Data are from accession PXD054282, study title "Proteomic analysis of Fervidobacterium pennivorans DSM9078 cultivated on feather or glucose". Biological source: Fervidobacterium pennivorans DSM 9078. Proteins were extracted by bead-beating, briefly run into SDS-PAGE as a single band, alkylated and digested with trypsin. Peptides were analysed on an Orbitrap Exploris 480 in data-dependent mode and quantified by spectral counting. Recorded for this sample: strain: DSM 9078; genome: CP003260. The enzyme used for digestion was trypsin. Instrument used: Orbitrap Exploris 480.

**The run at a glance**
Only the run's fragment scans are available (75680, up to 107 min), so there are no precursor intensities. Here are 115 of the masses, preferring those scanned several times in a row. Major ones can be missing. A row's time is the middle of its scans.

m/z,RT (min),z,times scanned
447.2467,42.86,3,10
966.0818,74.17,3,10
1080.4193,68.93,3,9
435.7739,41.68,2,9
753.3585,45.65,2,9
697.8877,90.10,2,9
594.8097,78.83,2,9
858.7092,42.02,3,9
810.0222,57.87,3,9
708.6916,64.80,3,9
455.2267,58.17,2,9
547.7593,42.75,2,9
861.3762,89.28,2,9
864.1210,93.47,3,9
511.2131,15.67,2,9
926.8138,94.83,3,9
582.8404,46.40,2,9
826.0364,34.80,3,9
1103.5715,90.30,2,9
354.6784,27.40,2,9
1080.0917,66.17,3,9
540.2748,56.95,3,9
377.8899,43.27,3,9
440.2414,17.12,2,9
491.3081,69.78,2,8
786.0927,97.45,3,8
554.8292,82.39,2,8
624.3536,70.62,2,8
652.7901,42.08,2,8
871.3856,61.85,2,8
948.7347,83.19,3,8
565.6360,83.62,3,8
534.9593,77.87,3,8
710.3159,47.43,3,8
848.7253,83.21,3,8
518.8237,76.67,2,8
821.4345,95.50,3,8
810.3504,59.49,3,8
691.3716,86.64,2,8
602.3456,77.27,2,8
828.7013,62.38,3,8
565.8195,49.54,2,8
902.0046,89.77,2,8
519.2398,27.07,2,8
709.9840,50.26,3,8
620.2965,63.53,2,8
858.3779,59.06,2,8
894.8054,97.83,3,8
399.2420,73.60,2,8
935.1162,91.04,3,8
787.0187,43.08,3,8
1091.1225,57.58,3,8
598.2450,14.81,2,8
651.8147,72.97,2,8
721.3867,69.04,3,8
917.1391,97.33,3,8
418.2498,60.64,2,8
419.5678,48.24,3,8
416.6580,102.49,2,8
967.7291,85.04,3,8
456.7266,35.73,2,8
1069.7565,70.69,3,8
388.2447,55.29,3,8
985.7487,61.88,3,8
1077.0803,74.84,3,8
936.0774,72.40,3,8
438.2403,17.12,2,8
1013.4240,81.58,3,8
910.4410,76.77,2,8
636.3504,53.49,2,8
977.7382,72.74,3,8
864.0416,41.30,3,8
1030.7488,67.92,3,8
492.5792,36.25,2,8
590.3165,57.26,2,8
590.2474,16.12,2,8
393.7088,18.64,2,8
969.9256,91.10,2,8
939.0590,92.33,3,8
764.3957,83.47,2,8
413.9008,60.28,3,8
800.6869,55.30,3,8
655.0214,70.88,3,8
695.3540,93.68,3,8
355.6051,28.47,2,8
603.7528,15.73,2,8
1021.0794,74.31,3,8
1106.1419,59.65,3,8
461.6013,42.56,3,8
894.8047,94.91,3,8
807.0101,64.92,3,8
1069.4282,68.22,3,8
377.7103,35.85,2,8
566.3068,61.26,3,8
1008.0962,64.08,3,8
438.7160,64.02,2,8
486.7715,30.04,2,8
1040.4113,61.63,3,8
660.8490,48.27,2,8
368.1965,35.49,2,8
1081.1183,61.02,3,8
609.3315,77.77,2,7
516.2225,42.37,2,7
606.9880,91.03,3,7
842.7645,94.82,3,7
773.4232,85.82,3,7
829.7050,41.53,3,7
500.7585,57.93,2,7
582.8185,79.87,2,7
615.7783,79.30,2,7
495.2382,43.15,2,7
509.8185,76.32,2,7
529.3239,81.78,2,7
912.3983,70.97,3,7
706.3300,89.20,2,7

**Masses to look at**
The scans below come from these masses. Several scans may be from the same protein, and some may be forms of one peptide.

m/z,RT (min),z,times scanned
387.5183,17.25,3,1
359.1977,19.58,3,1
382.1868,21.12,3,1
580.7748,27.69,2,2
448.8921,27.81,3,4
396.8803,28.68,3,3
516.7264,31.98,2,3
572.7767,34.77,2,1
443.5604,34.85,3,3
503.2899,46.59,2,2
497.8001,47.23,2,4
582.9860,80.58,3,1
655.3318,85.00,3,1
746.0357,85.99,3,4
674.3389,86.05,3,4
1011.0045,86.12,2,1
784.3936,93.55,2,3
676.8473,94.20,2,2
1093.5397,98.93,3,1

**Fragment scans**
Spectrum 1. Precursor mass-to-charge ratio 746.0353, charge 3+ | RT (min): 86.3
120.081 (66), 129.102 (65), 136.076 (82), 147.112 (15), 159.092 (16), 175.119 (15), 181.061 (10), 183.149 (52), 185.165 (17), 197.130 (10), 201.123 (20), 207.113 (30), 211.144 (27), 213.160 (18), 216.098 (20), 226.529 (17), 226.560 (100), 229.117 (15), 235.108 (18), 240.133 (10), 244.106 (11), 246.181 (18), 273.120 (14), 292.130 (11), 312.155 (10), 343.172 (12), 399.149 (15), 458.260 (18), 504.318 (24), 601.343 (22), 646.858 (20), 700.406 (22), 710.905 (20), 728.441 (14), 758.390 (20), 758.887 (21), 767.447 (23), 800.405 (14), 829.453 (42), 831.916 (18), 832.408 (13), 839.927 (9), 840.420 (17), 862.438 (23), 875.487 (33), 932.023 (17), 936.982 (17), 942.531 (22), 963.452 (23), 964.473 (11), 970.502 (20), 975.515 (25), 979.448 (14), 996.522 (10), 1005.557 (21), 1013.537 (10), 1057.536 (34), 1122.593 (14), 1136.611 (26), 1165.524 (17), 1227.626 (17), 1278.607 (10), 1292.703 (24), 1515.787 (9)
Annotated peaks: Imm-F (120.081); y_1-H2O (129.102); Imm-Y (136.076); y_1 (147.112); Imm-W (159.092); b_2 (216.098); y_2 (246.181); b_3 (273.120); PVD internal (312.155); y_4 (458.260); y_13 2+ (758.390); y_13 2+ isotope (758.887); b_14 2+ (832.408); y_14 2+ (839.927); y_13 (1515.787)
Call: SQGWVYPVDEFLKNDPDVK [strong]
Protein: ABC-type sugar transport system, periplasmic component (Ferpe_0452, H9UAP9)

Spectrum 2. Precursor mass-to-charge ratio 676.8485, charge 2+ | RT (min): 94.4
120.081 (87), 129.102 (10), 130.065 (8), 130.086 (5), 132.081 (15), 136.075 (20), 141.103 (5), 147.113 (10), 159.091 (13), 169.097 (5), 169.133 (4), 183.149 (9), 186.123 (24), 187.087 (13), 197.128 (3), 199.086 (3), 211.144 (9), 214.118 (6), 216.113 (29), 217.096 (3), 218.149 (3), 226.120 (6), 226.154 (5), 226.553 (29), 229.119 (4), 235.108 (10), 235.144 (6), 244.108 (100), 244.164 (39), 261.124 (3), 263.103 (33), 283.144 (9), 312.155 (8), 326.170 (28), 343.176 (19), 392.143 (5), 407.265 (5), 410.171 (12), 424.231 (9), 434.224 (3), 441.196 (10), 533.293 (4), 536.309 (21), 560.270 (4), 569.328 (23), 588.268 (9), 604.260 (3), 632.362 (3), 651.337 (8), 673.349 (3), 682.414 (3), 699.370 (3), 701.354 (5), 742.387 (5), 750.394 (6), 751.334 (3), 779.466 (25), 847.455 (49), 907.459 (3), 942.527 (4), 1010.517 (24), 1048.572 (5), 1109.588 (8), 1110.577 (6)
Annotated peaks: Imm-F (120.081); y_1-H2O (129.102); y_1-NH3 (130.086); Imm-Y (136.075); y_1 (147.113); Imm-W (159.091); PV-CO internal (169.133); PV internal (197.128); a_2 (216.113); b_2 (244.108); YP internal (261.124); PVD internal (312.155); y_5 2+ (326.170); b_3 (343.176); DEF internal (392.143); y_3 (407.265); y_7 2+ (424.231); PVDE internal (441.196); y_4 (536.309); PVDEF internal (588.268); y_5 (651.337); PVDEFL internal (701.354); y_7 (847.455); y_8 (1010.517); y_9 (1109.588)
Call: GWVYPVDEFLK [very strong]
Protein: ABC-type sugar transport system, periplasmic component (Ferpe_0452, H9UAP9)

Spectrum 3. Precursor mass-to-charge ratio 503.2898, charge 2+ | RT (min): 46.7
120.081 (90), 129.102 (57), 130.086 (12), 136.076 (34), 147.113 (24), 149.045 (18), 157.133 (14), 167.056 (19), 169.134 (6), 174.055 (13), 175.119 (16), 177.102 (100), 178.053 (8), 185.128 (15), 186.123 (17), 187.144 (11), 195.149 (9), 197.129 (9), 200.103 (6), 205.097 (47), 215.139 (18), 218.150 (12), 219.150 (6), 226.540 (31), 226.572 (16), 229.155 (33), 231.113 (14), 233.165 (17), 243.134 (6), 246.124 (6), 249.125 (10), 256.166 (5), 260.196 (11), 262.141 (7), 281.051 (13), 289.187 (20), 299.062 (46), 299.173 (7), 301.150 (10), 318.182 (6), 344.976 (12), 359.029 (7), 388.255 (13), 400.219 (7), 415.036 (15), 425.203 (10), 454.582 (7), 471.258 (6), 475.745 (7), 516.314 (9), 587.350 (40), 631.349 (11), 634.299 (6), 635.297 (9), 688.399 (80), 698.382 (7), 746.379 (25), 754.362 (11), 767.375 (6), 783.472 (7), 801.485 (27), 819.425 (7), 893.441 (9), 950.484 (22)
Annotated peaks: Imm-F (120.081); y_1-H2O (129.102); y_1-NH3 (130.086); y_1 (147.113); a_2 (177.102); LT-CO internal (187.144); LT-H2O internal (197.129); AQ internal (200.103); b_2 (205.097); LT internal (215.139); y_2 (218.150); y_3 (289.187); AQV internal (299.173); TAQ internal (301.150); b_3 (318.182); y_4 (388.255); TAQV internal (400.219); y_5 (516.314); y_6 (587.350); y_7 (688.399); y_8-H2O (783.472); y_8 (801.485)
Call: GFLTAQVAAK [very strong]
Protein: ABC-type sugar transport system, periplasmic component (Ferpe_0452, H9UAP9)

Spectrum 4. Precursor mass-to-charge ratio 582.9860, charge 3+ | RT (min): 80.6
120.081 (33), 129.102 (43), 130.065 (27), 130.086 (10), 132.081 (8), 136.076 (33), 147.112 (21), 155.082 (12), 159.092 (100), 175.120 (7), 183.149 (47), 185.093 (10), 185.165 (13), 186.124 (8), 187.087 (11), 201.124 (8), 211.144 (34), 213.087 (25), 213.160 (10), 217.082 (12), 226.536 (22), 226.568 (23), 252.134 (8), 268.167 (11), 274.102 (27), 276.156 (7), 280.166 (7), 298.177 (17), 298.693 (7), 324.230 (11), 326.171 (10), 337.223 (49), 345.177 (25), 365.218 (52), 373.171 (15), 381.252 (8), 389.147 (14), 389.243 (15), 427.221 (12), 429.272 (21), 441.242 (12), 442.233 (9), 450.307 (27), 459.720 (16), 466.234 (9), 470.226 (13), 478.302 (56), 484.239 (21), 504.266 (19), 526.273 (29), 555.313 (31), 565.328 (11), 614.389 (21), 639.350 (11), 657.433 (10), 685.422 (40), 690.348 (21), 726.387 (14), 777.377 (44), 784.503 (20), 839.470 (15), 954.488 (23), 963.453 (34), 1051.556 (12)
Annotated peaks: y_1-H2O (129.102); y_1-NH3 (130.086); y_1 (147.112); Imm-W (159.092); b_2-NH3 (211.144); y_2 (276.156); b_6-H2O 2+ (298.693); SWD internal (389.147); y_3 (389.243); y_4 (504.266); b_6 (614.389); a_7 (657.433); b_7 (685.422); y_5 (690.348); y_6 (777.377); b_8 (784.503); y_7 (963.453)
Call: KVTITAAVWSWDLEK [very strong]
Protein: ABC-type sugar transport system, periplasmic component (Ferpe_0452, H9UAP9)

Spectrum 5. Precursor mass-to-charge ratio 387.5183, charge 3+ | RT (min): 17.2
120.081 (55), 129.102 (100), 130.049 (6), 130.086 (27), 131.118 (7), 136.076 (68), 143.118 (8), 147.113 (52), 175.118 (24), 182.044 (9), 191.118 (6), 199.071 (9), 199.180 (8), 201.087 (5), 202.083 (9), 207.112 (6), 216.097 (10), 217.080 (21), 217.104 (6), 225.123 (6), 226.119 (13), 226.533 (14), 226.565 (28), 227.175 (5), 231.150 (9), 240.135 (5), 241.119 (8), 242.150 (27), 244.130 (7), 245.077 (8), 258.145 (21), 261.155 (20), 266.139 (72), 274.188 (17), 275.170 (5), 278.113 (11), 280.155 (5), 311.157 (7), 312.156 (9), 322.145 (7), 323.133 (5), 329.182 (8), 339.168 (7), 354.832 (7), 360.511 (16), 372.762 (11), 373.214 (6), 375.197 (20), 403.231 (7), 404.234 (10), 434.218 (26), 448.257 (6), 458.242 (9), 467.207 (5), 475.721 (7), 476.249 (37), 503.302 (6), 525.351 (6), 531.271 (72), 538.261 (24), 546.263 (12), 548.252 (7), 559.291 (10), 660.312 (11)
Annotated peaks: Imm-F (120.081); y_1-H2O (129.102); y_1-NH3 (130.086); Imm-Y (136.076); y_1 (147.113); b_2-H2O (240.135); b_2-NH3 (241.119); y_2-NH3 (244.130); b_2 (258.145); y_2 (261.155); b_3-NH3 (312.156); b_3 (329.182); y_3 (375.197); a_4 (448.257); b_4-H2O (458.242); b_4 (476.249); y_4 (538.261)
Call: KEAFM[+15.9949]YNNK [very strong]
Protein: ABC-type sugar transport system, periplasmic component (Ferpe_0452, H9UAP9)

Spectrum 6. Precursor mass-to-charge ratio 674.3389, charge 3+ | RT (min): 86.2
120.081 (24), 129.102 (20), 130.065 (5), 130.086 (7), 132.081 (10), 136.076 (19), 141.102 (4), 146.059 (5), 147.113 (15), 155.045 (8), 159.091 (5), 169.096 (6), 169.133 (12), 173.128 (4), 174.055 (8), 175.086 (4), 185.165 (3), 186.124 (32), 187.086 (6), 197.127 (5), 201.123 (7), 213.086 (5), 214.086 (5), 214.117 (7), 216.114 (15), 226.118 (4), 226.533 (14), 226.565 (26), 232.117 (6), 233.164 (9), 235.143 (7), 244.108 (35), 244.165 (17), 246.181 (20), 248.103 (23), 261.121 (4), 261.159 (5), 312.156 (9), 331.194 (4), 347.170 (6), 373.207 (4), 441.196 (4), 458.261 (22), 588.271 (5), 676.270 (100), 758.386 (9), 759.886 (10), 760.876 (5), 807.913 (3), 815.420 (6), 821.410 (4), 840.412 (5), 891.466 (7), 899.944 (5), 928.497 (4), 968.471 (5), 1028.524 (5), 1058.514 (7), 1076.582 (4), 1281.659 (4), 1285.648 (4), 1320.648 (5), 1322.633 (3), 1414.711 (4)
Compared with scan 1, this peptide measures about 215.09 Da lighter. Shared peaks include scan 1's y_1, y_2, y_4 and y_13 2+.
Annotated peaks: Imm-F (120.081); y_1-H2O (129.102); y_1-NH3 (130.086); Imm-Y (136.076); y_1 (147.113); Imm-W (159.091); a_2 (216.114); b_2 (244.108); y_2 (246.181); PVD internal (312.156); PVDE internal (441.196); y_4 (458.261); y_13 2+ (758.386); y_7 (815.420); y_8 (928.497)
Call: GWVYPVDEFLKNDPDVK [strong]
Protein: ABC-type sugar transport system, periplasmic component (Ferpe_0452, H9UAP9)

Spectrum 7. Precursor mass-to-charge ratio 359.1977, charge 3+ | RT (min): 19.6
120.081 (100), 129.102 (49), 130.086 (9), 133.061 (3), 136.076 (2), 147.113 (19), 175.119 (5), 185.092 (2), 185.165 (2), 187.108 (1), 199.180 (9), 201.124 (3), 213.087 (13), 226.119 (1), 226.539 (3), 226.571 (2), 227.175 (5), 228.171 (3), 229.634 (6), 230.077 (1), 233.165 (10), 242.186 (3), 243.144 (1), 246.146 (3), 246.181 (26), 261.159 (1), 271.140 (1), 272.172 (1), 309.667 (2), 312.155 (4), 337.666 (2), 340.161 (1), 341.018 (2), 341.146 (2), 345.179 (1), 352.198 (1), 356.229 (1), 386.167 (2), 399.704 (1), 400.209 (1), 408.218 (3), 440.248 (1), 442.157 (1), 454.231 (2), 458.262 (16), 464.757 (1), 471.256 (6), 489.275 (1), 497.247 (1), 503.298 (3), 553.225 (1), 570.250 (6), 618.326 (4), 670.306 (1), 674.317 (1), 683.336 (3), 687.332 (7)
Relative to scan 6, this peptide measures about 945.42 Da lighter. The peaks in common include scan 6's y_1, y_2 and y_4.
Annotated peaks: Imm-F (120.081); y_1-H2O (129.102); y_1-NH3 (130.086); y_1 (147.113); DP-CO internal (185.092); DP internal (213.087); y_2-H2O (228.171); y_4 2+ (229.634); ND internal (230.077); a_2 (233.165); LK internal (242.186); KN internal (243.144); y_2 (246.181); b_2 (261.159); b_5 2+ (309.667); PDV internal (312.155); LKN internal (356.229); y_7-NH3 2+ (399.704); y_7-NH3 2+ isotope (400.209); y_7 2+ (408.218); y_4-H2O (440.248); NDPD internal (442.157); y_4 (458.262); y_8 2+ (464.757); LKND internal (471.256); b_4 (503.298); b_5 (618.326); y_6-NH3 (670.306); y_6 (687.332)
Call: FLKNDPDVK [very strong]
Protein: ABC-type sugar transport system, periplasmic component (Ferpe_0452, H9UAP9)

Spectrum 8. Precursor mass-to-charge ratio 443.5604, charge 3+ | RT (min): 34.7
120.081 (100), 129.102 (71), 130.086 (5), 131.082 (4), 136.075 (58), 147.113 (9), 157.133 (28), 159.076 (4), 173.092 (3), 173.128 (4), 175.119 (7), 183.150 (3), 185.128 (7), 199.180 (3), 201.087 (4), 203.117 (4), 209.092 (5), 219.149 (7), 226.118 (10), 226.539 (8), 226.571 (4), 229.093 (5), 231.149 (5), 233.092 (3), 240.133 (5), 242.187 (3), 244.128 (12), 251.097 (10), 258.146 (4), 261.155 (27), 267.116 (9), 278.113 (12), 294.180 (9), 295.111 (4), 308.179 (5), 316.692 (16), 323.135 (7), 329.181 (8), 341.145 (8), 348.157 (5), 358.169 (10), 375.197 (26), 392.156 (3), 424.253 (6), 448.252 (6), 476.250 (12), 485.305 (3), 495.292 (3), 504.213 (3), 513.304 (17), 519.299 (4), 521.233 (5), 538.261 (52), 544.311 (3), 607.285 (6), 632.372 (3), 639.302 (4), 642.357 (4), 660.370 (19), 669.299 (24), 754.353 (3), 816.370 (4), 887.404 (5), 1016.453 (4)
Compared with scan 5, the neutral mass is about 168.13 Da heavier. Shared peaks include that scan's y_1, y_2, y_3 and y_4.
Annotated peaks: Imm-F (120.081); y_1-H2O (129.102); y_1-NH3 (130.086); y_2 2+ (131.082); Imm-Y (136.075); y_1 (147.113); a_2 (157.133); EA-CO internal (173.092); b_2 (185.128); EA internal (201.087); NN internal (229.093); KE-H2O internal (240.133); LK internal (242.187); y_2-NH3 (244.128); KE internal (258.146); y_2 (261.155); MY-CO internal (267.116); YN internal (278.113); MY internal (295.111); KEA internal (329.181); EAF internal (348.157); y_3-NH3 (358.169); y_3 (375.197); YNN internal (392.156); b_4-H2O (424.253); KEAF internal (476.250); a_5 (485.305); b_5-H2O (495.292); b_5 (513.304); y_4-NH3 (521.233); y_4 (538.261); a_6 (632.372); b_6-H2O (642.357); b_6 (660.370); y_5 (669.299); y_6 (816.370); y_7 (887.404); y_8 (1016.453)
Call: ALKEAFMYNNK [very strong]
Protein: ABC-type sugar transport system, periplasmic component (Ferpe_0452, H9UAP9)

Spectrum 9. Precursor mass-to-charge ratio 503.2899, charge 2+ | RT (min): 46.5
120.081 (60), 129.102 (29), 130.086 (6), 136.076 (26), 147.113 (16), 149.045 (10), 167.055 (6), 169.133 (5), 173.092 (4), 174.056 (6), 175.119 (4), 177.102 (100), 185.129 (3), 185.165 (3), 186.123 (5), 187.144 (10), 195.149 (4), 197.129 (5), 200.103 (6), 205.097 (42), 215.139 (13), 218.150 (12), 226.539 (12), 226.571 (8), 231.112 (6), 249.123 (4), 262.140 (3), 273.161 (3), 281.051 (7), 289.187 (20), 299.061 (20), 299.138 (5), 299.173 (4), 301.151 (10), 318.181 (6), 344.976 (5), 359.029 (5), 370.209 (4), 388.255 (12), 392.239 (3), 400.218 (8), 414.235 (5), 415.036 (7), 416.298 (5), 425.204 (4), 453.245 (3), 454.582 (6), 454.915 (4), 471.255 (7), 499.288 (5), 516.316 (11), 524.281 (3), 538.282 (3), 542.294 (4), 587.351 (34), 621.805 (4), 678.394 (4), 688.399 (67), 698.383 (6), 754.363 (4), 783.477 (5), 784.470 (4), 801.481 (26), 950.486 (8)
The same precursor as scan 3 and at about the same time. Recurring here: scan 3's y_1, y_2, y_3, y_4, y_5, y_6, y_7 and y_8.
Annotated peaks: Imm-F (120.081); y_1-H2O (129.102); y_1-NH3 (130.086); y_1 (147.113); TA internal (173.092); a_2 (177.102); LT-CO internal (187.144); LT-H2O internal (197.129); AQ internal (200.103); b_2 (205.097); LT internal (215.139); y_2 (218.150); y_3 (289.187); AQV internal (299.173); TAQ internal (301.151); b_3 (318.181); AQVA internal (370.209); y_4 (388.255); y_8-H2O 2+ (392.239); TAQV internal (400.218); LTAQ internal (414.235); y_5-NH3 (499.288); y_5 (516.316); y_6 (587.351); y_7 (688.399); y_8-H2O (783.477); y_8 (801.481)
Call: GFLTAQVAAK [very strong]
Protein: ABC-type sugar transport system, periplasmic component (Ferpe_0452, H9UAP9)

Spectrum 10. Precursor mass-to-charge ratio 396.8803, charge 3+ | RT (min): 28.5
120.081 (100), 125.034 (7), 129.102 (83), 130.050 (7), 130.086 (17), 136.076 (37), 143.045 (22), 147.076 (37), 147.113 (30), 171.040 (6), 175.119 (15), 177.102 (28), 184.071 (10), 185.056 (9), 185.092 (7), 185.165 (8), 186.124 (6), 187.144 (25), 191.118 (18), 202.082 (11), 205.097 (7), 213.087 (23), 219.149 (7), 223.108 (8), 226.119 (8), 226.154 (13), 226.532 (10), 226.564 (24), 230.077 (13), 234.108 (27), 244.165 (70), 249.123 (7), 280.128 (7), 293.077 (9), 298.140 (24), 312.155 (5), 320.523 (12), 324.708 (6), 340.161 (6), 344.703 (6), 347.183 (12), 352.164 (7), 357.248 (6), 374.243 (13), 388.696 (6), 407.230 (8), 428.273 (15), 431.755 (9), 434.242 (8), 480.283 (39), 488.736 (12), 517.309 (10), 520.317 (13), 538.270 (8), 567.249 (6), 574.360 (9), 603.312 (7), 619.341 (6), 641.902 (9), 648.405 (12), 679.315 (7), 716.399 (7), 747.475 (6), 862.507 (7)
Annotated peaks: y_1-H2O (129.102); y_1-NH3 (130.086); Imm-Y (136.076); y_1 (147.113); a_2 (202.082); y_2-H2O (226.154); b_2 (230.077); y_2 (244.165); PDV internal (312.155); y_8 3+ (320.523); y_5 2+ (324.708); y_3 (357.248); y_6 2+ (374.243); y_7 2+ (431.755); y_8 2+ (480.283); y_4 (520.317); PDVKY internal (603.312); y_5 (648.405); PDVKYI internal (716.399); y_6 (747.475); y_7 (862.507)
Call: NDPDVKYIPK [very strong]
Protein: ABC-type sugar transport system, periplasmic component (Ferpe_0452, H9UAP9)

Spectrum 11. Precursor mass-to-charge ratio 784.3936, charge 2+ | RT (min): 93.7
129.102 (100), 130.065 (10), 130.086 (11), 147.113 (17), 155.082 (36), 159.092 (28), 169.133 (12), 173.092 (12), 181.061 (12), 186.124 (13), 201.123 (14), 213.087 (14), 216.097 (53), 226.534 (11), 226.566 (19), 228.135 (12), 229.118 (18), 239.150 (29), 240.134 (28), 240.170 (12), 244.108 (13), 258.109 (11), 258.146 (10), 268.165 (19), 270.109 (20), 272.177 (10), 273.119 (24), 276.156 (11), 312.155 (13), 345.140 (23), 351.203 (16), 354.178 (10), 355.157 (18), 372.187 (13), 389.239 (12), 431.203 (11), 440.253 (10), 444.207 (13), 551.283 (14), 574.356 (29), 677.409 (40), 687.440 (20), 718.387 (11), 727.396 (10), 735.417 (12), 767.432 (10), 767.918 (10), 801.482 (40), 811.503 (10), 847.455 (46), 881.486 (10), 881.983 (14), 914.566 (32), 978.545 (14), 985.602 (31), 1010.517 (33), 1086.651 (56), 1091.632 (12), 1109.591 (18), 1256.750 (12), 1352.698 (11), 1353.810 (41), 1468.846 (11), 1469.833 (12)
Compared with scan 2, this peptide measures about 215.09 Da heavier. Recurring here: scan 2's y_1, y_7, y_8 and y_9.
Annotated peaks: y_1-H2O (129.102); y_1-NH3 (130.086); y_1 (147.113); Imm-W (159.092); b_2 (216.097); b_3 (273.119); y_7 (847.455); y_8 (1010.517); y_9 (1109.591); y_11 (1352.698)
Call: SQGWVYPVDEFLK [very strong]
Protein: ABC-type sugar transport system, periplasmic component (Ferpe_0452, H9UAP9)

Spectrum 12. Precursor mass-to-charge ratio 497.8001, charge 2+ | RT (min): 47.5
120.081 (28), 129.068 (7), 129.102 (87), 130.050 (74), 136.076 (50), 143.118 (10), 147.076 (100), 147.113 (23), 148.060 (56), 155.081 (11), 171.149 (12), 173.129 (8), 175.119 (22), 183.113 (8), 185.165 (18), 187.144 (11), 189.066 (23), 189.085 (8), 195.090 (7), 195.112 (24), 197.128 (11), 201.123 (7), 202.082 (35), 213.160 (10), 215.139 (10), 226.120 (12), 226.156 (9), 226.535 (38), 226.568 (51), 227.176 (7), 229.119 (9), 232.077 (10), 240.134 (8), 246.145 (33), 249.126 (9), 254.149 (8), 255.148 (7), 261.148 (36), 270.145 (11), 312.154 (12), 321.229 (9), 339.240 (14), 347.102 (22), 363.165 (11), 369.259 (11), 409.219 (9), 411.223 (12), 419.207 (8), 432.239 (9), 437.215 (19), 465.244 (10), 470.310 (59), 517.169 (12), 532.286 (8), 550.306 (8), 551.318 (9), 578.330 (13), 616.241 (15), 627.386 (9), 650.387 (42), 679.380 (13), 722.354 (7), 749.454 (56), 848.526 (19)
Annotated peaks: y_1-NH3 (130.050); y_1 (147.076); b_2 (226.156); y_2-NH3 (229.119); y_2 (246.145); PDV internal (312.154); b_3-H2O (321.229); b_3 (339.240); PDVV internal (411.223); b_5 (551.318); b_6 (650.387); b_7 (749.454); b_8 (848.526)
Call: KPLPDVVVQ [very strong]
Protein: ABC-type sugar transport system, periplasmic component (Ferpe_0452, H9UAP9)

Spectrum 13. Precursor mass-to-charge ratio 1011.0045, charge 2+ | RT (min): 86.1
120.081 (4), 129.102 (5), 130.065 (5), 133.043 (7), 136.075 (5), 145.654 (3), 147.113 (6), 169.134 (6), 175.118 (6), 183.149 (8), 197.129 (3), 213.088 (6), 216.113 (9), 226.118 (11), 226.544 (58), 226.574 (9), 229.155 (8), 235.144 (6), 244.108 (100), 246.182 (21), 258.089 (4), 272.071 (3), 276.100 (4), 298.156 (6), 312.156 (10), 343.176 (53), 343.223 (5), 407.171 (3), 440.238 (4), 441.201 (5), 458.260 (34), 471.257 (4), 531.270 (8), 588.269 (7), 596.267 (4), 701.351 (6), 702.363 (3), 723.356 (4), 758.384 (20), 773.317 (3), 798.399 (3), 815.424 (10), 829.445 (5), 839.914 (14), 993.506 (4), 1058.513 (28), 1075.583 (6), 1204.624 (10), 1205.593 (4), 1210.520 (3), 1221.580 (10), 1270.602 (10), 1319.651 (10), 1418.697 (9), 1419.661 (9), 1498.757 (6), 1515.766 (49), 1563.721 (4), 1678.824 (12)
The same neutral mass as scan 6, at another charge and at about the same time. Shared peaks include scan 6's b_2, y_1, y_2, y_4, y_7 and y_13 2+.
Annotated peaks: Imm-F (120.081); y_1-H2O (129.102); Imm-Y (136.075); y_1 (147.113); PV-CO internal (169.134); PV internal (197.129); DP internal (213.088); a_2 (216.113); y_2-NH3 (229.155); b_2 (244.108); y_2 (246.182); PVD internal (312.156); b_3 (343.176); PVDE internal (441.201); y_4 (458.260); LKND internal (471.257); PVDEF internal (588.269); y_12-NH3 2+ (701.351); b_6 (702.363); y_13 2+ (758.384); y_7-NH3 (798.399); y_7 (815.424); y_14 2+ (839.914); y_9 (1075.583); y_10 (1204.624); y_11 (1319.651); y_12 (1418.697); y_13-NH3 (1498.757); y_13 (1515.766); b_13 (1563.721); y_14 (1678.824)
Call: GWVYPVDEFLKNDPDVK [very strong]
Protein: ABC-type sugar transport system, periplasmic component (Ferpe_0452, H9UAP9)

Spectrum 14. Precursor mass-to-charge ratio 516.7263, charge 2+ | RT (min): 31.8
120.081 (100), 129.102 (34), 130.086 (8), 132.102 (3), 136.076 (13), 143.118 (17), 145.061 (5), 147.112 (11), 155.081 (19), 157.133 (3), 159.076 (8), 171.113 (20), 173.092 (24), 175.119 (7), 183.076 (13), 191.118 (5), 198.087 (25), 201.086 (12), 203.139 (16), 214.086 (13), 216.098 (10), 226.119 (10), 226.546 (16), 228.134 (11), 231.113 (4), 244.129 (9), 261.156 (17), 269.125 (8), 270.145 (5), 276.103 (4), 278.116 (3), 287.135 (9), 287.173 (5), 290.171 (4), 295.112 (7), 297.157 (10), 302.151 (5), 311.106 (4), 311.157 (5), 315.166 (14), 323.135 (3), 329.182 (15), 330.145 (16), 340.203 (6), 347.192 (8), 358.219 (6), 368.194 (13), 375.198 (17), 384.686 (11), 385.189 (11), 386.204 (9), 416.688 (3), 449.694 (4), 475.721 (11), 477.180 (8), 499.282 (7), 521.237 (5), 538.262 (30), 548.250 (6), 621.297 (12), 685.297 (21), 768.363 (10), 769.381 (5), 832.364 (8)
Relative to scan 5, the neutral mass is about 128.10 Da lighter. The peaks in common include scan 5's y_1, y_2, y_3 and y_4. Moved by the same mass: scan 5's b_3 to 201.086 (b_2 here).
Annotated peaks: Imm-F (120.081); y_1-H2O (129.102); y_1-NH3 (130.086); Imm-Y (136.076); y_1 (147.112); a_2 (173.092); b_2-H2O (183.076); b_2 (201.086); y_2-NH3 (244.129); y_2 (261.156); YN internal (278.116); FM[+15.9949] internal (295.112); M[+15.9949]Y internal (311.106); b_3-H2O (330.145); y_3 (375.198); y_6-CH4SO 2+ (384.686); y_6-CH4SO 2+ isotope (385.189); y_6 2+ (416.688); b_4-H2O (477.180); y_4-NH3 (521.237); y_4 (538.262); y_5-CH4SO (621.297); y_5 (685.297); y_6-CH4SO (768.363); y_6 (832.364)
Call: EAFM[+15.9949]YNNK [very strong]
Protein: ABC-type sugar transport system, periplasmic component (Ferpe_0452, H9UAP9)

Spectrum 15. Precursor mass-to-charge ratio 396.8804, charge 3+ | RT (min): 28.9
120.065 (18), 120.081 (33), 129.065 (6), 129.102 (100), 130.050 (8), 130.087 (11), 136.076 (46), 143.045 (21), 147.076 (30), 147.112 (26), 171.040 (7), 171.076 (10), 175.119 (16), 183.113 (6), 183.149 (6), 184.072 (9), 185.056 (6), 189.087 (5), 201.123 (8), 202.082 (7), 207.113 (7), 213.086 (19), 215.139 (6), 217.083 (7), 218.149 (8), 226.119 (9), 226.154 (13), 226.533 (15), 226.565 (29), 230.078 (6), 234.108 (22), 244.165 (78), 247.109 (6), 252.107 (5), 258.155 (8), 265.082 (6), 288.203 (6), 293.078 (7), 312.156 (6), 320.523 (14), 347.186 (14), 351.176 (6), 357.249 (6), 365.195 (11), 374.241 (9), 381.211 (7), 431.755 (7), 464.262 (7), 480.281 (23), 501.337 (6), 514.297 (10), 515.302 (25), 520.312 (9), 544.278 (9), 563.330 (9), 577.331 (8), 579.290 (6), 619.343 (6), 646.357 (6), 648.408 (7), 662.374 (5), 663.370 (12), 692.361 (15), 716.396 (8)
Same precursor as scan 10 and at about the same time. Recurring here: that scan's y_2, y_3, y_4, y_5, y_6 2+, y_7 2+, y_8 2+ and y_8 3+.
Annotated peaks: y_1-H2O (129.102); y_1-NH3 (130.087); Imm-Y (136.076); y_1 (147.112); a_2 (202.082); y_2-H2O (226.154); b_2 (230.078); y_2 (244.165); PDV internal (312.156); y_8 3+ (320.523); y_3 (357.249); y_6 2+ (374.241); y_7 2+ (431.755); y_8 2+ (480.281); y_4 (520.312); y_5 (648.408); PDVKYI internal (716.396)
Call: NDPDVKYIPK [very strong]
Protein: ABC-type sugar transport system, periplasmic component (Ferpe_0452, H9UAP9)

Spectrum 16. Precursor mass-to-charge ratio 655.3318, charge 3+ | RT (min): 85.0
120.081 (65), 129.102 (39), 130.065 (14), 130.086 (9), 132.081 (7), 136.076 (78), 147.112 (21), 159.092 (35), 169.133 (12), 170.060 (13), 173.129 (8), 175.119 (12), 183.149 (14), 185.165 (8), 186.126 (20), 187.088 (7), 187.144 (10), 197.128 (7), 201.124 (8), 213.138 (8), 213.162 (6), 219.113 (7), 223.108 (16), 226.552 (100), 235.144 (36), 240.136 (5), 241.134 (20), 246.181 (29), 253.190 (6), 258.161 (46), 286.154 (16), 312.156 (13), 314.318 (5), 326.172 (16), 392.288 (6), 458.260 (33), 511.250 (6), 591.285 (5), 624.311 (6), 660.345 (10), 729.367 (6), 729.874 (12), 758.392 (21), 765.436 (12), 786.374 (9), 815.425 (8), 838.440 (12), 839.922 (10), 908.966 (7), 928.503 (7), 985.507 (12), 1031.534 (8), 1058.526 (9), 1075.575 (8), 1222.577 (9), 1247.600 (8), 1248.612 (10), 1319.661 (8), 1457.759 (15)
Against scan 13, this peptide measures about 57.02 Da lighter. The peaks in common include that scan's y_1, y_2, y_4, y_7, y_9, y_11, y_13 2+ and y_14 2+. Shifted by that mass: that scan's b_3 to 286.154 (b_2 here).
Annotated peaks: Imm-F (120.081); y_1-H2O (129.102); y_1-NH3 (130.086); Imm-Y (136.076); y_1 (147.112); Imm-W (159.092); PV-CO internal (169.133); PV internal (197.128); y_2 (246.181); a_2 (258.161); b_2 (286.154); PVD internal (312.156); y_4 (458.260); y_13 2+ (758.392); y_7 (815.425); y_14 2+ (839.922); y_8 (928.503); y_9 (1075.575); y_11 (1319.661)
Call: WVYPVDEFLKNDPDVK [very strong]
Protein: ABC-type sugar transport system, periplasmic component (Ferpe_0452, H9UAP9)

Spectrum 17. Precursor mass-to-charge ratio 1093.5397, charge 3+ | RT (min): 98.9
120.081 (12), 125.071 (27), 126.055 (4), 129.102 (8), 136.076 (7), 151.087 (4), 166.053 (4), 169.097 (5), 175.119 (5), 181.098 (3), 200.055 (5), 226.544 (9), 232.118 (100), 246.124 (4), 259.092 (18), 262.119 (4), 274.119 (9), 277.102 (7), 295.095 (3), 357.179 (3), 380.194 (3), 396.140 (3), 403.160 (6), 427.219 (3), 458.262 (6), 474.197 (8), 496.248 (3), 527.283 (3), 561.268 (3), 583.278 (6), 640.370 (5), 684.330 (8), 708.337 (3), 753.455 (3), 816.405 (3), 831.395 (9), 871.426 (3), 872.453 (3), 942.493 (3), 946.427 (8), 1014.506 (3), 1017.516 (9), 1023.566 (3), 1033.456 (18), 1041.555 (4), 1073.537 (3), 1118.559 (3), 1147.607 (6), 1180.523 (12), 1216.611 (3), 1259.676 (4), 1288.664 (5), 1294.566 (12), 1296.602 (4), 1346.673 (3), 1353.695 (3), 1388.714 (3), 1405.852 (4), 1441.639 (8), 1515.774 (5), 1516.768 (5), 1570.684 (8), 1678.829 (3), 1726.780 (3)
Relative to scan 13, this peptide measures about 1257.60 Da heavier. The peaks in common include scan 13's y_4, y_13 and y_14.
Annotated peaks: Imm-F (120.081); y_1-H2O (129.102); Imm-Y (136.076); a_2 (246.124); b_2 (274.119); b_3 (403.160); y_4 (458.262); b_4 (474.197); b_6 (684.330); y_14-NH3 2+ (831.395); y_19 2+ (1118.559); y_21 2+ (1216.611); y_23 2+ (1346.673); y_13 (1515.774); y_13 isotope (1516.768); y_14 (1678.829)
Call: SWEALPYPVSQGWVYPVDEFLKNDPDVK [strong]
Protein: ABC-type sugar transport system, periplasmic component (Ferpe_0452, H9UAP9)

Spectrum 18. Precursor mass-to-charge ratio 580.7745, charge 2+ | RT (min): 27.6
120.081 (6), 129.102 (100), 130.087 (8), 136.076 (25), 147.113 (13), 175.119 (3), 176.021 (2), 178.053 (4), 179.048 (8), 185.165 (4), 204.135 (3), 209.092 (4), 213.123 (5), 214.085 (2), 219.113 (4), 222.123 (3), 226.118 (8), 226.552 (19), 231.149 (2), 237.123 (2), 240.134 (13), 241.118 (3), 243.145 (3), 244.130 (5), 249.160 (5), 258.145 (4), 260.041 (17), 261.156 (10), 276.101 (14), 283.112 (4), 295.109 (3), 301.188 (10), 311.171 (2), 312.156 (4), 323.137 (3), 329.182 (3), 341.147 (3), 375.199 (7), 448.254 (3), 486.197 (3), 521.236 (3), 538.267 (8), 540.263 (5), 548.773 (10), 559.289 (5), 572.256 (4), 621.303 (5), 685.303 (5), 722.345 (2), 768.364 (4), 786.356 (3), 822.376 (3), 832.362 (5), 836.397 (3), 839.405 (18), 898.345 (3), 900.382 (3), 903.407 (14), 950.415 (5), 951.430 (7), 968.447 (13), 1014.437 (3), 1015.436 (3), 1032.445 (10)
Same neutral mass as scan 5, at another charge, but 10 min later. Shared peaks include that scan's b_2, b_3, y_1, y_2, y_3 and y_4.
Annotated peaks: Imm-F (120.081); y_1-H2O (129.102); y_1-NH3 (130.087); Imm-Y (136.076); y_1 (147.113); b_2-H2O (240.134); b_2-NH3 (241.118); y_2-H2O (243.145); y_2-NH3 (244.130); b_2 (258.145); y_2 (261.156); a_3 (301.188); b_3-H2O (311.171); b_3-NH3 (312.156); b_3 (329.182); y_3 (375.199); y_4-NH3 (521.236); y_4 (538.267); precursor-CH4SO 2+ (548.773); b_5-CH4SO (559.289); precursor-NH3 2+ (572.256); y_5-CH4SO (621.303); y_5 (685.303); y_6-CH4SO (768.364); b_6 (786.356); y_6 (832.362); b_7-CH4SO (836.397); y_7-CH4SO (839.405); b_7 (900.382); y_7 (903.407); y_8-CH4SO (968.447); b_8 (1014.437); y_8 (1032.445)
Call: KEAFM[+15.9949]YNNK [very strong]
Protein: ABC-type sugar transport system, periplasmic component (Ferpe_0452, H9UAP9)

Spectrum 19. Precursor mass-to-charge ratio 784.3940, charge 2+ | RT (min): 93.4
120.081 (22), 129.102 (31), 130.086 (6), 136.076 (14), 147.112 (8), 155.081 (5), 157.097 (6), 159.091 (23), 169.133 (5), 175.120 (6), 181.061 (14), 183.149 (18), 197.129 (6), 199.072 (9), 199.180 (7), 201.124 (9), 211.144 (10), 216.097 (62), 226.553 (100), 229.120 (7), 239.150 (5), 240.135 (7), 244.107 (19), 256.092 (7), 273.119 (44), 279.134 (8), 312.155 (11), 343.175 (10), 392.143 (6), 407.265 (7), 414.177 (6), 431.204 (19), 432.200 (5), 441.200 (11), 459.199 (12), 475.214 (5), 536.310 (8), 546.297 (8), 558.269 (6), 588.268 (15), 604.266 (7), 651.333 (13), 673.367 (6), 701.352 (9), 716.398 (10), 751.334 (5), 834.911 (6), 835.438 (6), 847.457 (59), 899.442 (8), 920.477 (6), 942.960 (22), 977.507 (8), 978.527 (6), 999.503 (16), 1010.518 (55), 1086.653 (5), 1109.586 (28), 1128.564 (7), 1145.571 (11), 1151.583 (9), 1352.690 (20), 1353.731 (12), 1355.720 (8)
The same precursor as scan 11 and at about the same time. The peaks in common include scan 11's b_2, b_3, y_1, y_7, y_8, y_9 and y_11.
Annotated peaks: Imm-F (120.081); y_1-H2O (129.102); y_1-NH3 (130.086); Imm-Y (136.076); y_1 (147.112); Imm-W (159.091); PV-CO internal (169.133); PV internal (197.129); b_2-NH3 (199.072); b_2 (216.097); GW internal (244.107); b_3-NH3 (256.092); b_3 (273.119); PVD internal (312.155); GWV internal (343.175); DEF internal (392.143); y_3 (407.265); a_4 (431.204); PVDE internal (441.200); b_4 (459.199); YPVD internal (475.214); y_4 (536.310); y_9-H2O 2+ (546.297); b_5 (558.269); PVDEF internal (588.268); y_5 (651.333); PVDEFL internal (701.352); y_7 (847.457); b_8-H2O (899.442); y_8 (1010.518); y_9 (1109.586); y_11 (1352.690)
Call: SQGWVYPVDEFLK [very strong]
Protein: ABC-type sugar transport system, periplasmic component (Ferpe_0452, H9UAP9)

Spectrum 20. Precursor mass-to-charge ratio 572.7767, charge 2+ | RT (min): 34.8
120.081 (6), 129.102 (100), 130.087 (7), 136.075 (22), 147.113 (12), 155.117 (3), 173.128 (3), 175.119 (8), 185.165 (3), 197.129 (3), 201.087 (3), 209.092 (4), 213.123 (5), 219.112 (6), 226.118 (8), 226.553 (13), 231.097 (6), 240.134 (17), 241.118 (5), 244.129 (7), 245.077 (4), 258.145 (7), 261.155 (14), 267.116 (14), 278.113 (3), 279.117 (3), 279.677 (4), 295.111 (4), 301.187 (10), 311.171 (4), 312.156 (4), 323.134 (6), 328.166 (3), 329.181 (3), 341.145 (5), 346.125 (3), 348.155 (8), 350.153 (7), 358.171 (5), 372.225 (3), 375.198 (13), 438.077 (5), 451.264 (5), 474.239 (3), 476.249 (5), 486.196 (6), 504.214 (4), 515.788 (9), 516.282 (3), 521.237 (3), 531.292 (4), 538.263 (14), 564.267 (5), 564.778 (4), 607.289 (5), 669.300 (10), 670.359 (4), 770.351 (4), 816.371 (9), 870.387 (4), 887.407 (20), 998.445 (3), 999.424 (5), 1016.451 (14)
Against scan 5, this peptide measures about 15.99 Da lighter. Shared peaks include that scan's b_2, b_3, b_4, y_1, y_2, y_3 and y_4.
Annotated peaks: Imm-F (120.081); y_1-H2O (129.102); y_1-NH3 (130.087); Imm-Y (136.075); y_1 (147.113); EA internal (201.087); AF internal (219.112); b_2-H2O (240.134); b_2-NH3 (241.118); y_2-NH3 (244.129); b_2 (258.145); y_2 (261.155); MY-CO internal (267.116); YN internal (278.113); FM internal (279.117); MY internal (295.111); a_3 (301.187); b_3-H2O (311.171); b_3-NH3 (312.156); b_3 (329.181); EAF internal (348.155); AFM internal (350.153); y_3-NH3 (358.171); y_3 (375.198); b_4 (476.249); y_4-NH3 (521.237); y_4 (538.263); precursor-NH3 2+ (564.267); b_5 (607.289); y_5 (669.300); b_6 (770.351); y_6 (816.371); y_7-NH3 (870.387); y_7 (887.407); b_8 (998.445); y_8-NH3 (999.424); y_8 (1016.451)
Call: KEAFMYNNK [very strong]
Protein: ABC-type sugar transport system, periplasmic component (Ferpe_0452, H9UAP9)

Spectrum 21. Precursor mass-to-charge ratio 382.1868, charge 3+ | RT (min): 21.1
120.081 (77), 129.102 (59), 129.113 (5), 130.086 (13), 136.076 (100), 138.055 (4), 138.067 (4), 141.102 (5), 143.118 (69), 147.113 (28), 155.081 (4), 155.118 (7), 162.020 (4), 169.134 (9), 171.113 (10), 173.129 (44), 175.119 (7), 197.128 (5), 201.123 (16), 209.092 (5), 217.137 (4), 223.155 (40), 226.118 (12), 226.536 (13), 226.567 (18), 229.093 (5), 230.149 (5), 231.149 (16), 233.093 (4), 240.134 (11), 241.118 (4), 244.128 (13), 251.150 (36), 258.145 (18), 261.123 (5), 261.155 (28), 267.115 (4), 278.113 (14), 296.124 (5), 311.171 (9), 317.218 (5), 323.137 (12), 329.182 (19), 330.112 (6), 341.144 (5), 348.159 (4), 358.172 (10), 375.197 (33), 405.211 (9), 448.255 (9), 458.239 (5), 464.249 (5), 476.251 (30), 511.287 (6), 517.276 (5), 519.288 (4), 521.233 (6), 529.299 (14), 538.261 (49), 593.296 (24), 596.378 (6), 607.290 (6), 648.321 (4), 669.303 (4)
Same neutral mass as scan 20, at another charge, but 14 min earlier. Recurring here: that scan's b_3, b_4, b_5, y_1, y_2, y_3, y_4 and y_5.
Annotated peaks: Imm-F (120.081); y_1-H2O (129.102); y_1-NH3 (130.086); Imm-Y (136.076); y_1 (147.113); NN internal (229.093); a_2 (230.149); b_2-H2O (240.134); b_2-NH3 (241.118); y_2-NH3 (244.128); b_2 (258.145); y_4-NH3 2+ (261.123); y_2 (261.155); YN internal (278.113); b_3-H2O (311.171); b_3 (329.182); y_3-NH3 (358.172); y_3 (375.197); a_4 (448.255); b_4-H2O (458.239); b_4 (476.251); y_4-NH3 (521.233); y_4 (538.261); b_5 (607.290); y_5 (669.303)
Call: KEAFMYNNK [very strong]
Protein: ABC-type sugar transport system, periplasmic component (Ferpe_0452, H9UAP9)

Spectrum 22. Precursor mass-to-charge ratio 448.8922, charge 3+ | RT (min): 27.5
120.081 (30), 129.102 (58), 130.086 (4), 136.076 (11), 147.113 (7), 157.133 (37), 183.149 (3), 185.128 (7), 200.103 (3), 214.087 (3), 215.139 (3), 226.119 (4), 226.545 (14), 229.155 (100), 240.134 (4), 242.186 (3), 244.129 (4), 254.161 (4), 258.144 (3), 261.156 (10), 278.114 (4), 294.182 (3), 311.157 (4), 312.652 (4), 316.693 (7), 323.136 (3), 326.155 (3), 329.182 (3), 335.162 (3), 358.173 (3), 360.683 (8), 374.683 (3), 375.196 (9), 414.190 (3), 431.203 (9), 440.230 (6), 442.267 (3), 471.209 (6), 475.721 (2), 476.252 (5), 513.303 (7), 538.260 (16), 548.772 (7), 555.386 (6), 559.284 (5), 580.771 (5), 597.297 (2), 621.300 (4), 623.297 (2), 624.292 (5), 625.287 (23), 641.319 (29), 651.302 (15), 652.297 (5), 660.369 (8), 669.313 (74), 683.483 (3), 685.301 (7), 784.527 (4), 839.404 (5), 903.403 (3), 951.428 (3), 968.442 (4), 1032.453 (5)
Relative to scan 8, this peptide measures about 16.00 Da heavier. Recurring here: that scan's b_2, b_5, b_6, y_1, y_2, y_3 and y_4. Moved by the same mass: that scan's y_5 to 685.301, y_7 to 903.403, y_8 to 1032.453.
Annotated peaks: Imm-F (120.081); y_1-H2O (129.102); y_1-NH3 (130.086); Imm-Y (136.076); y_1 (147.113); a_2 (157.133); b_2 (185.128); y_2-NH3 (244.129); y_2 (261.156); KEA internal (329.182); y_3-NH3 (358.173); y_3 (375.196); b_4 (442.267); KEAF internal (476.252); b_5 (513.303); y_4 (538.260); y_9-CH4SO 2+ (548.772); y_9 2+ (580.771); y_5-CH4SO (621.300); b_6 (660.369); y_5 (685.301); y_7-CH4SO (839.404); y_7 (903.403); y_8-CH4SO (968.442); y_8 (1032.453)
Call: ALKEAFM[+15.9949]YNNK [very strong]
Protein: ABC-type sugar transport system, periplasmic component (Ferpe_0452, H9UAP9)

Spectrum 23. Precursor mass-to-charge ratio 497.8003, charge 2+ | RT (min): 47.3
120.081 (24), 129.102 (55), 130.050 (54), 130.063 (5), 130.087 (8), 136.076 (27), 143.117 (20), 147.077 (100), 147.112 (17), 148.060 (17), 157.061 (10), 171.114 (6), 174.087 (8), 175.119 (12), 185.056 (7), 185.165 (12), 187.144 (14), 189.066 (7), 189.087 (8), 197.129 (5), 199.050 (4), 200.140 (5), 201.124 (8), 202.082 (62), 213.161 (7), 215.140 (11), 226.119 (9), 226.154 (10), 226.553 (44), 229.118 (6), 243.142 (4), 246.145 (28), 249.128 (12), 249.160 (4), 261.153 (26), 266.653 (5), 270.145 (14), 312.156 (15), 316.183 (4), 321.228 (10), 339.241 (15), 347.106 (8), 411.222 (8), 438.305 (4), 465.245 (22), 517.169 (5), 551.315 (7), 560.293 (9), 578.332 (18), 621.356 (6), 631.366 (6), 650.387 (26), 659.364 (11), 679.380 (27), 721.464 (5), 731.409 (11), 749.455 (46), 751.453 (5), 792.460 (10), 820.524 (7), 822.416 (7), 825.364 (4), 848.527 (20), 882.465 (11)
The same precursor as scan 12 and at about the same time. Shared peaks include scan 12's b_2, b_3, b_5, b_6, b_7, b_8, y_1 and y_2.
Annotated peaks: y_1-NH3 (130.050); y_1 (147.077); b_2 (226.154); y_2-NH3 (229.118); y_2 (246.145); PDV internal (312.156); b_3-H2O (321.228); b_3 (339.241); PDVV internal (411.222); b_5 (551.315); PLPDVV internal (621.356); b_6 (650.387); a_7 (721.464); b_7 (749.455); a_8 (820.524); b_8 (848.527)
Call: KPLPDVVVQ [very strong]
Protein: ABC-type sugar transport system, periplasmic component (Ferpe_0452, H9UAP9)

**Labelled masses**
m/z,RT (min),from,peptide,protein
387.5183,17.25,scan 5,KEAFM[+15.9949]YNNK,"ABC-type sugar transport system, periplasmic component (H9UAP9)"
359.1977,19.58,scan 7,FLKNDPDVK,"ABC-type sugar transport system, periplasmic component (H9UAP9)"
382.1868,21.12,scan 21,KEAFMYNNK,"ABC-type sugar transport system, periplasmic component (H9UAP9)"
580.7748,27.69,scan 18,KEAFM[+15.9949]YNNK,"ABC-type sugar transport system, periplasmic component (H9UAP9)"
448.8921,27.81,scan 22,ALKEAFM[+15.9949]YNNK,"ABC-type sugar transport system, periplasmic component (H9UAP9)"
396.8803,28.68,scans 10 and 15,NDPDVKYIPK,"ABC-type sugar transport system, periplasmic component (H9UAP9)"
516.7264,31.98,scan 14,EAFM[+15.9949]YNNK,"ABC-type sugar transport system, periplasmic component (H9UAP9)"
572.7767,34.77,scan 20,KEAFMYNNK,"ABC-type sugar transport system, periplasmic component (H9UAP9)"
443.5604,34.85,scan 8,ALKEAFMYNNK,"ABC-type sugar transport system, periplasmic component (H9UAP9)"
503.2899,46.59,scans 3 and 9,GFLTAQVAAK,"ABC-type sugar transport system, periplasmic component (H9UAP9)"
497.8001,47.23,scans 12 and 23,KPLPDVVVQ,"ABC-type sugar transport system, periplasmic component (H9UAP9)"
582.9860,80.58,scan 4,KVTITAAVWSWDLEK,"ABC-type sugar transport system, periplasmic component (H9UAP9)"
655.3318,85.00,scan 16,WVYPVDEFLKNDPDVK,"ABC-type sugar transport system, periplasmic component (H9UAP9)"
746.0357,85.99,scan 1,SQGWVYPVDEFLKNDPDVK,"ABC-type sugar transport system, periplasmic component (H9UAP9)"
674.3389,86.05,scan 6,GWVYPVDEFLKNDPDVK,"ABC-type sugar transport system, periplasmic component (H9UAP9)"
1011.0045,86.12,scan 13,GWVYPVDEFLKNDPDVK,"ABC-type sugar transport system, periplasmic component (H9UAP9)"
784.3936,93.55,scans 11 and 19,SQGWVYPVDEFLK,"ABC-type sugar transport system, periplasmic component (H9UAP9)"
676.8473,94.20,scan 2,GWVYPVDEFLK,"ABC-type sugar transport system, periplasmic component (H9UAP9)"
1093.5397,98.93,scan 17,SWEALPYPVSQGWVYPVDEFLKNDPDVK,"ABC-type sugar transport system, periplasmic component (H9UAP9)"

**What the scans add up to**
- Scans 1, 2, 3, 4, 5, 6, 7, 8, 9, 10, 11, 12, 13, 14, 15, 16, 17, 18, 19, 20, 21, 22 and 23: 14 peptides of ABC-type sugar transport system, periplasmic component (Ferpe_0452, H9UAP9). These scans cover residues 21-35 and 63-124 of its 462 residues.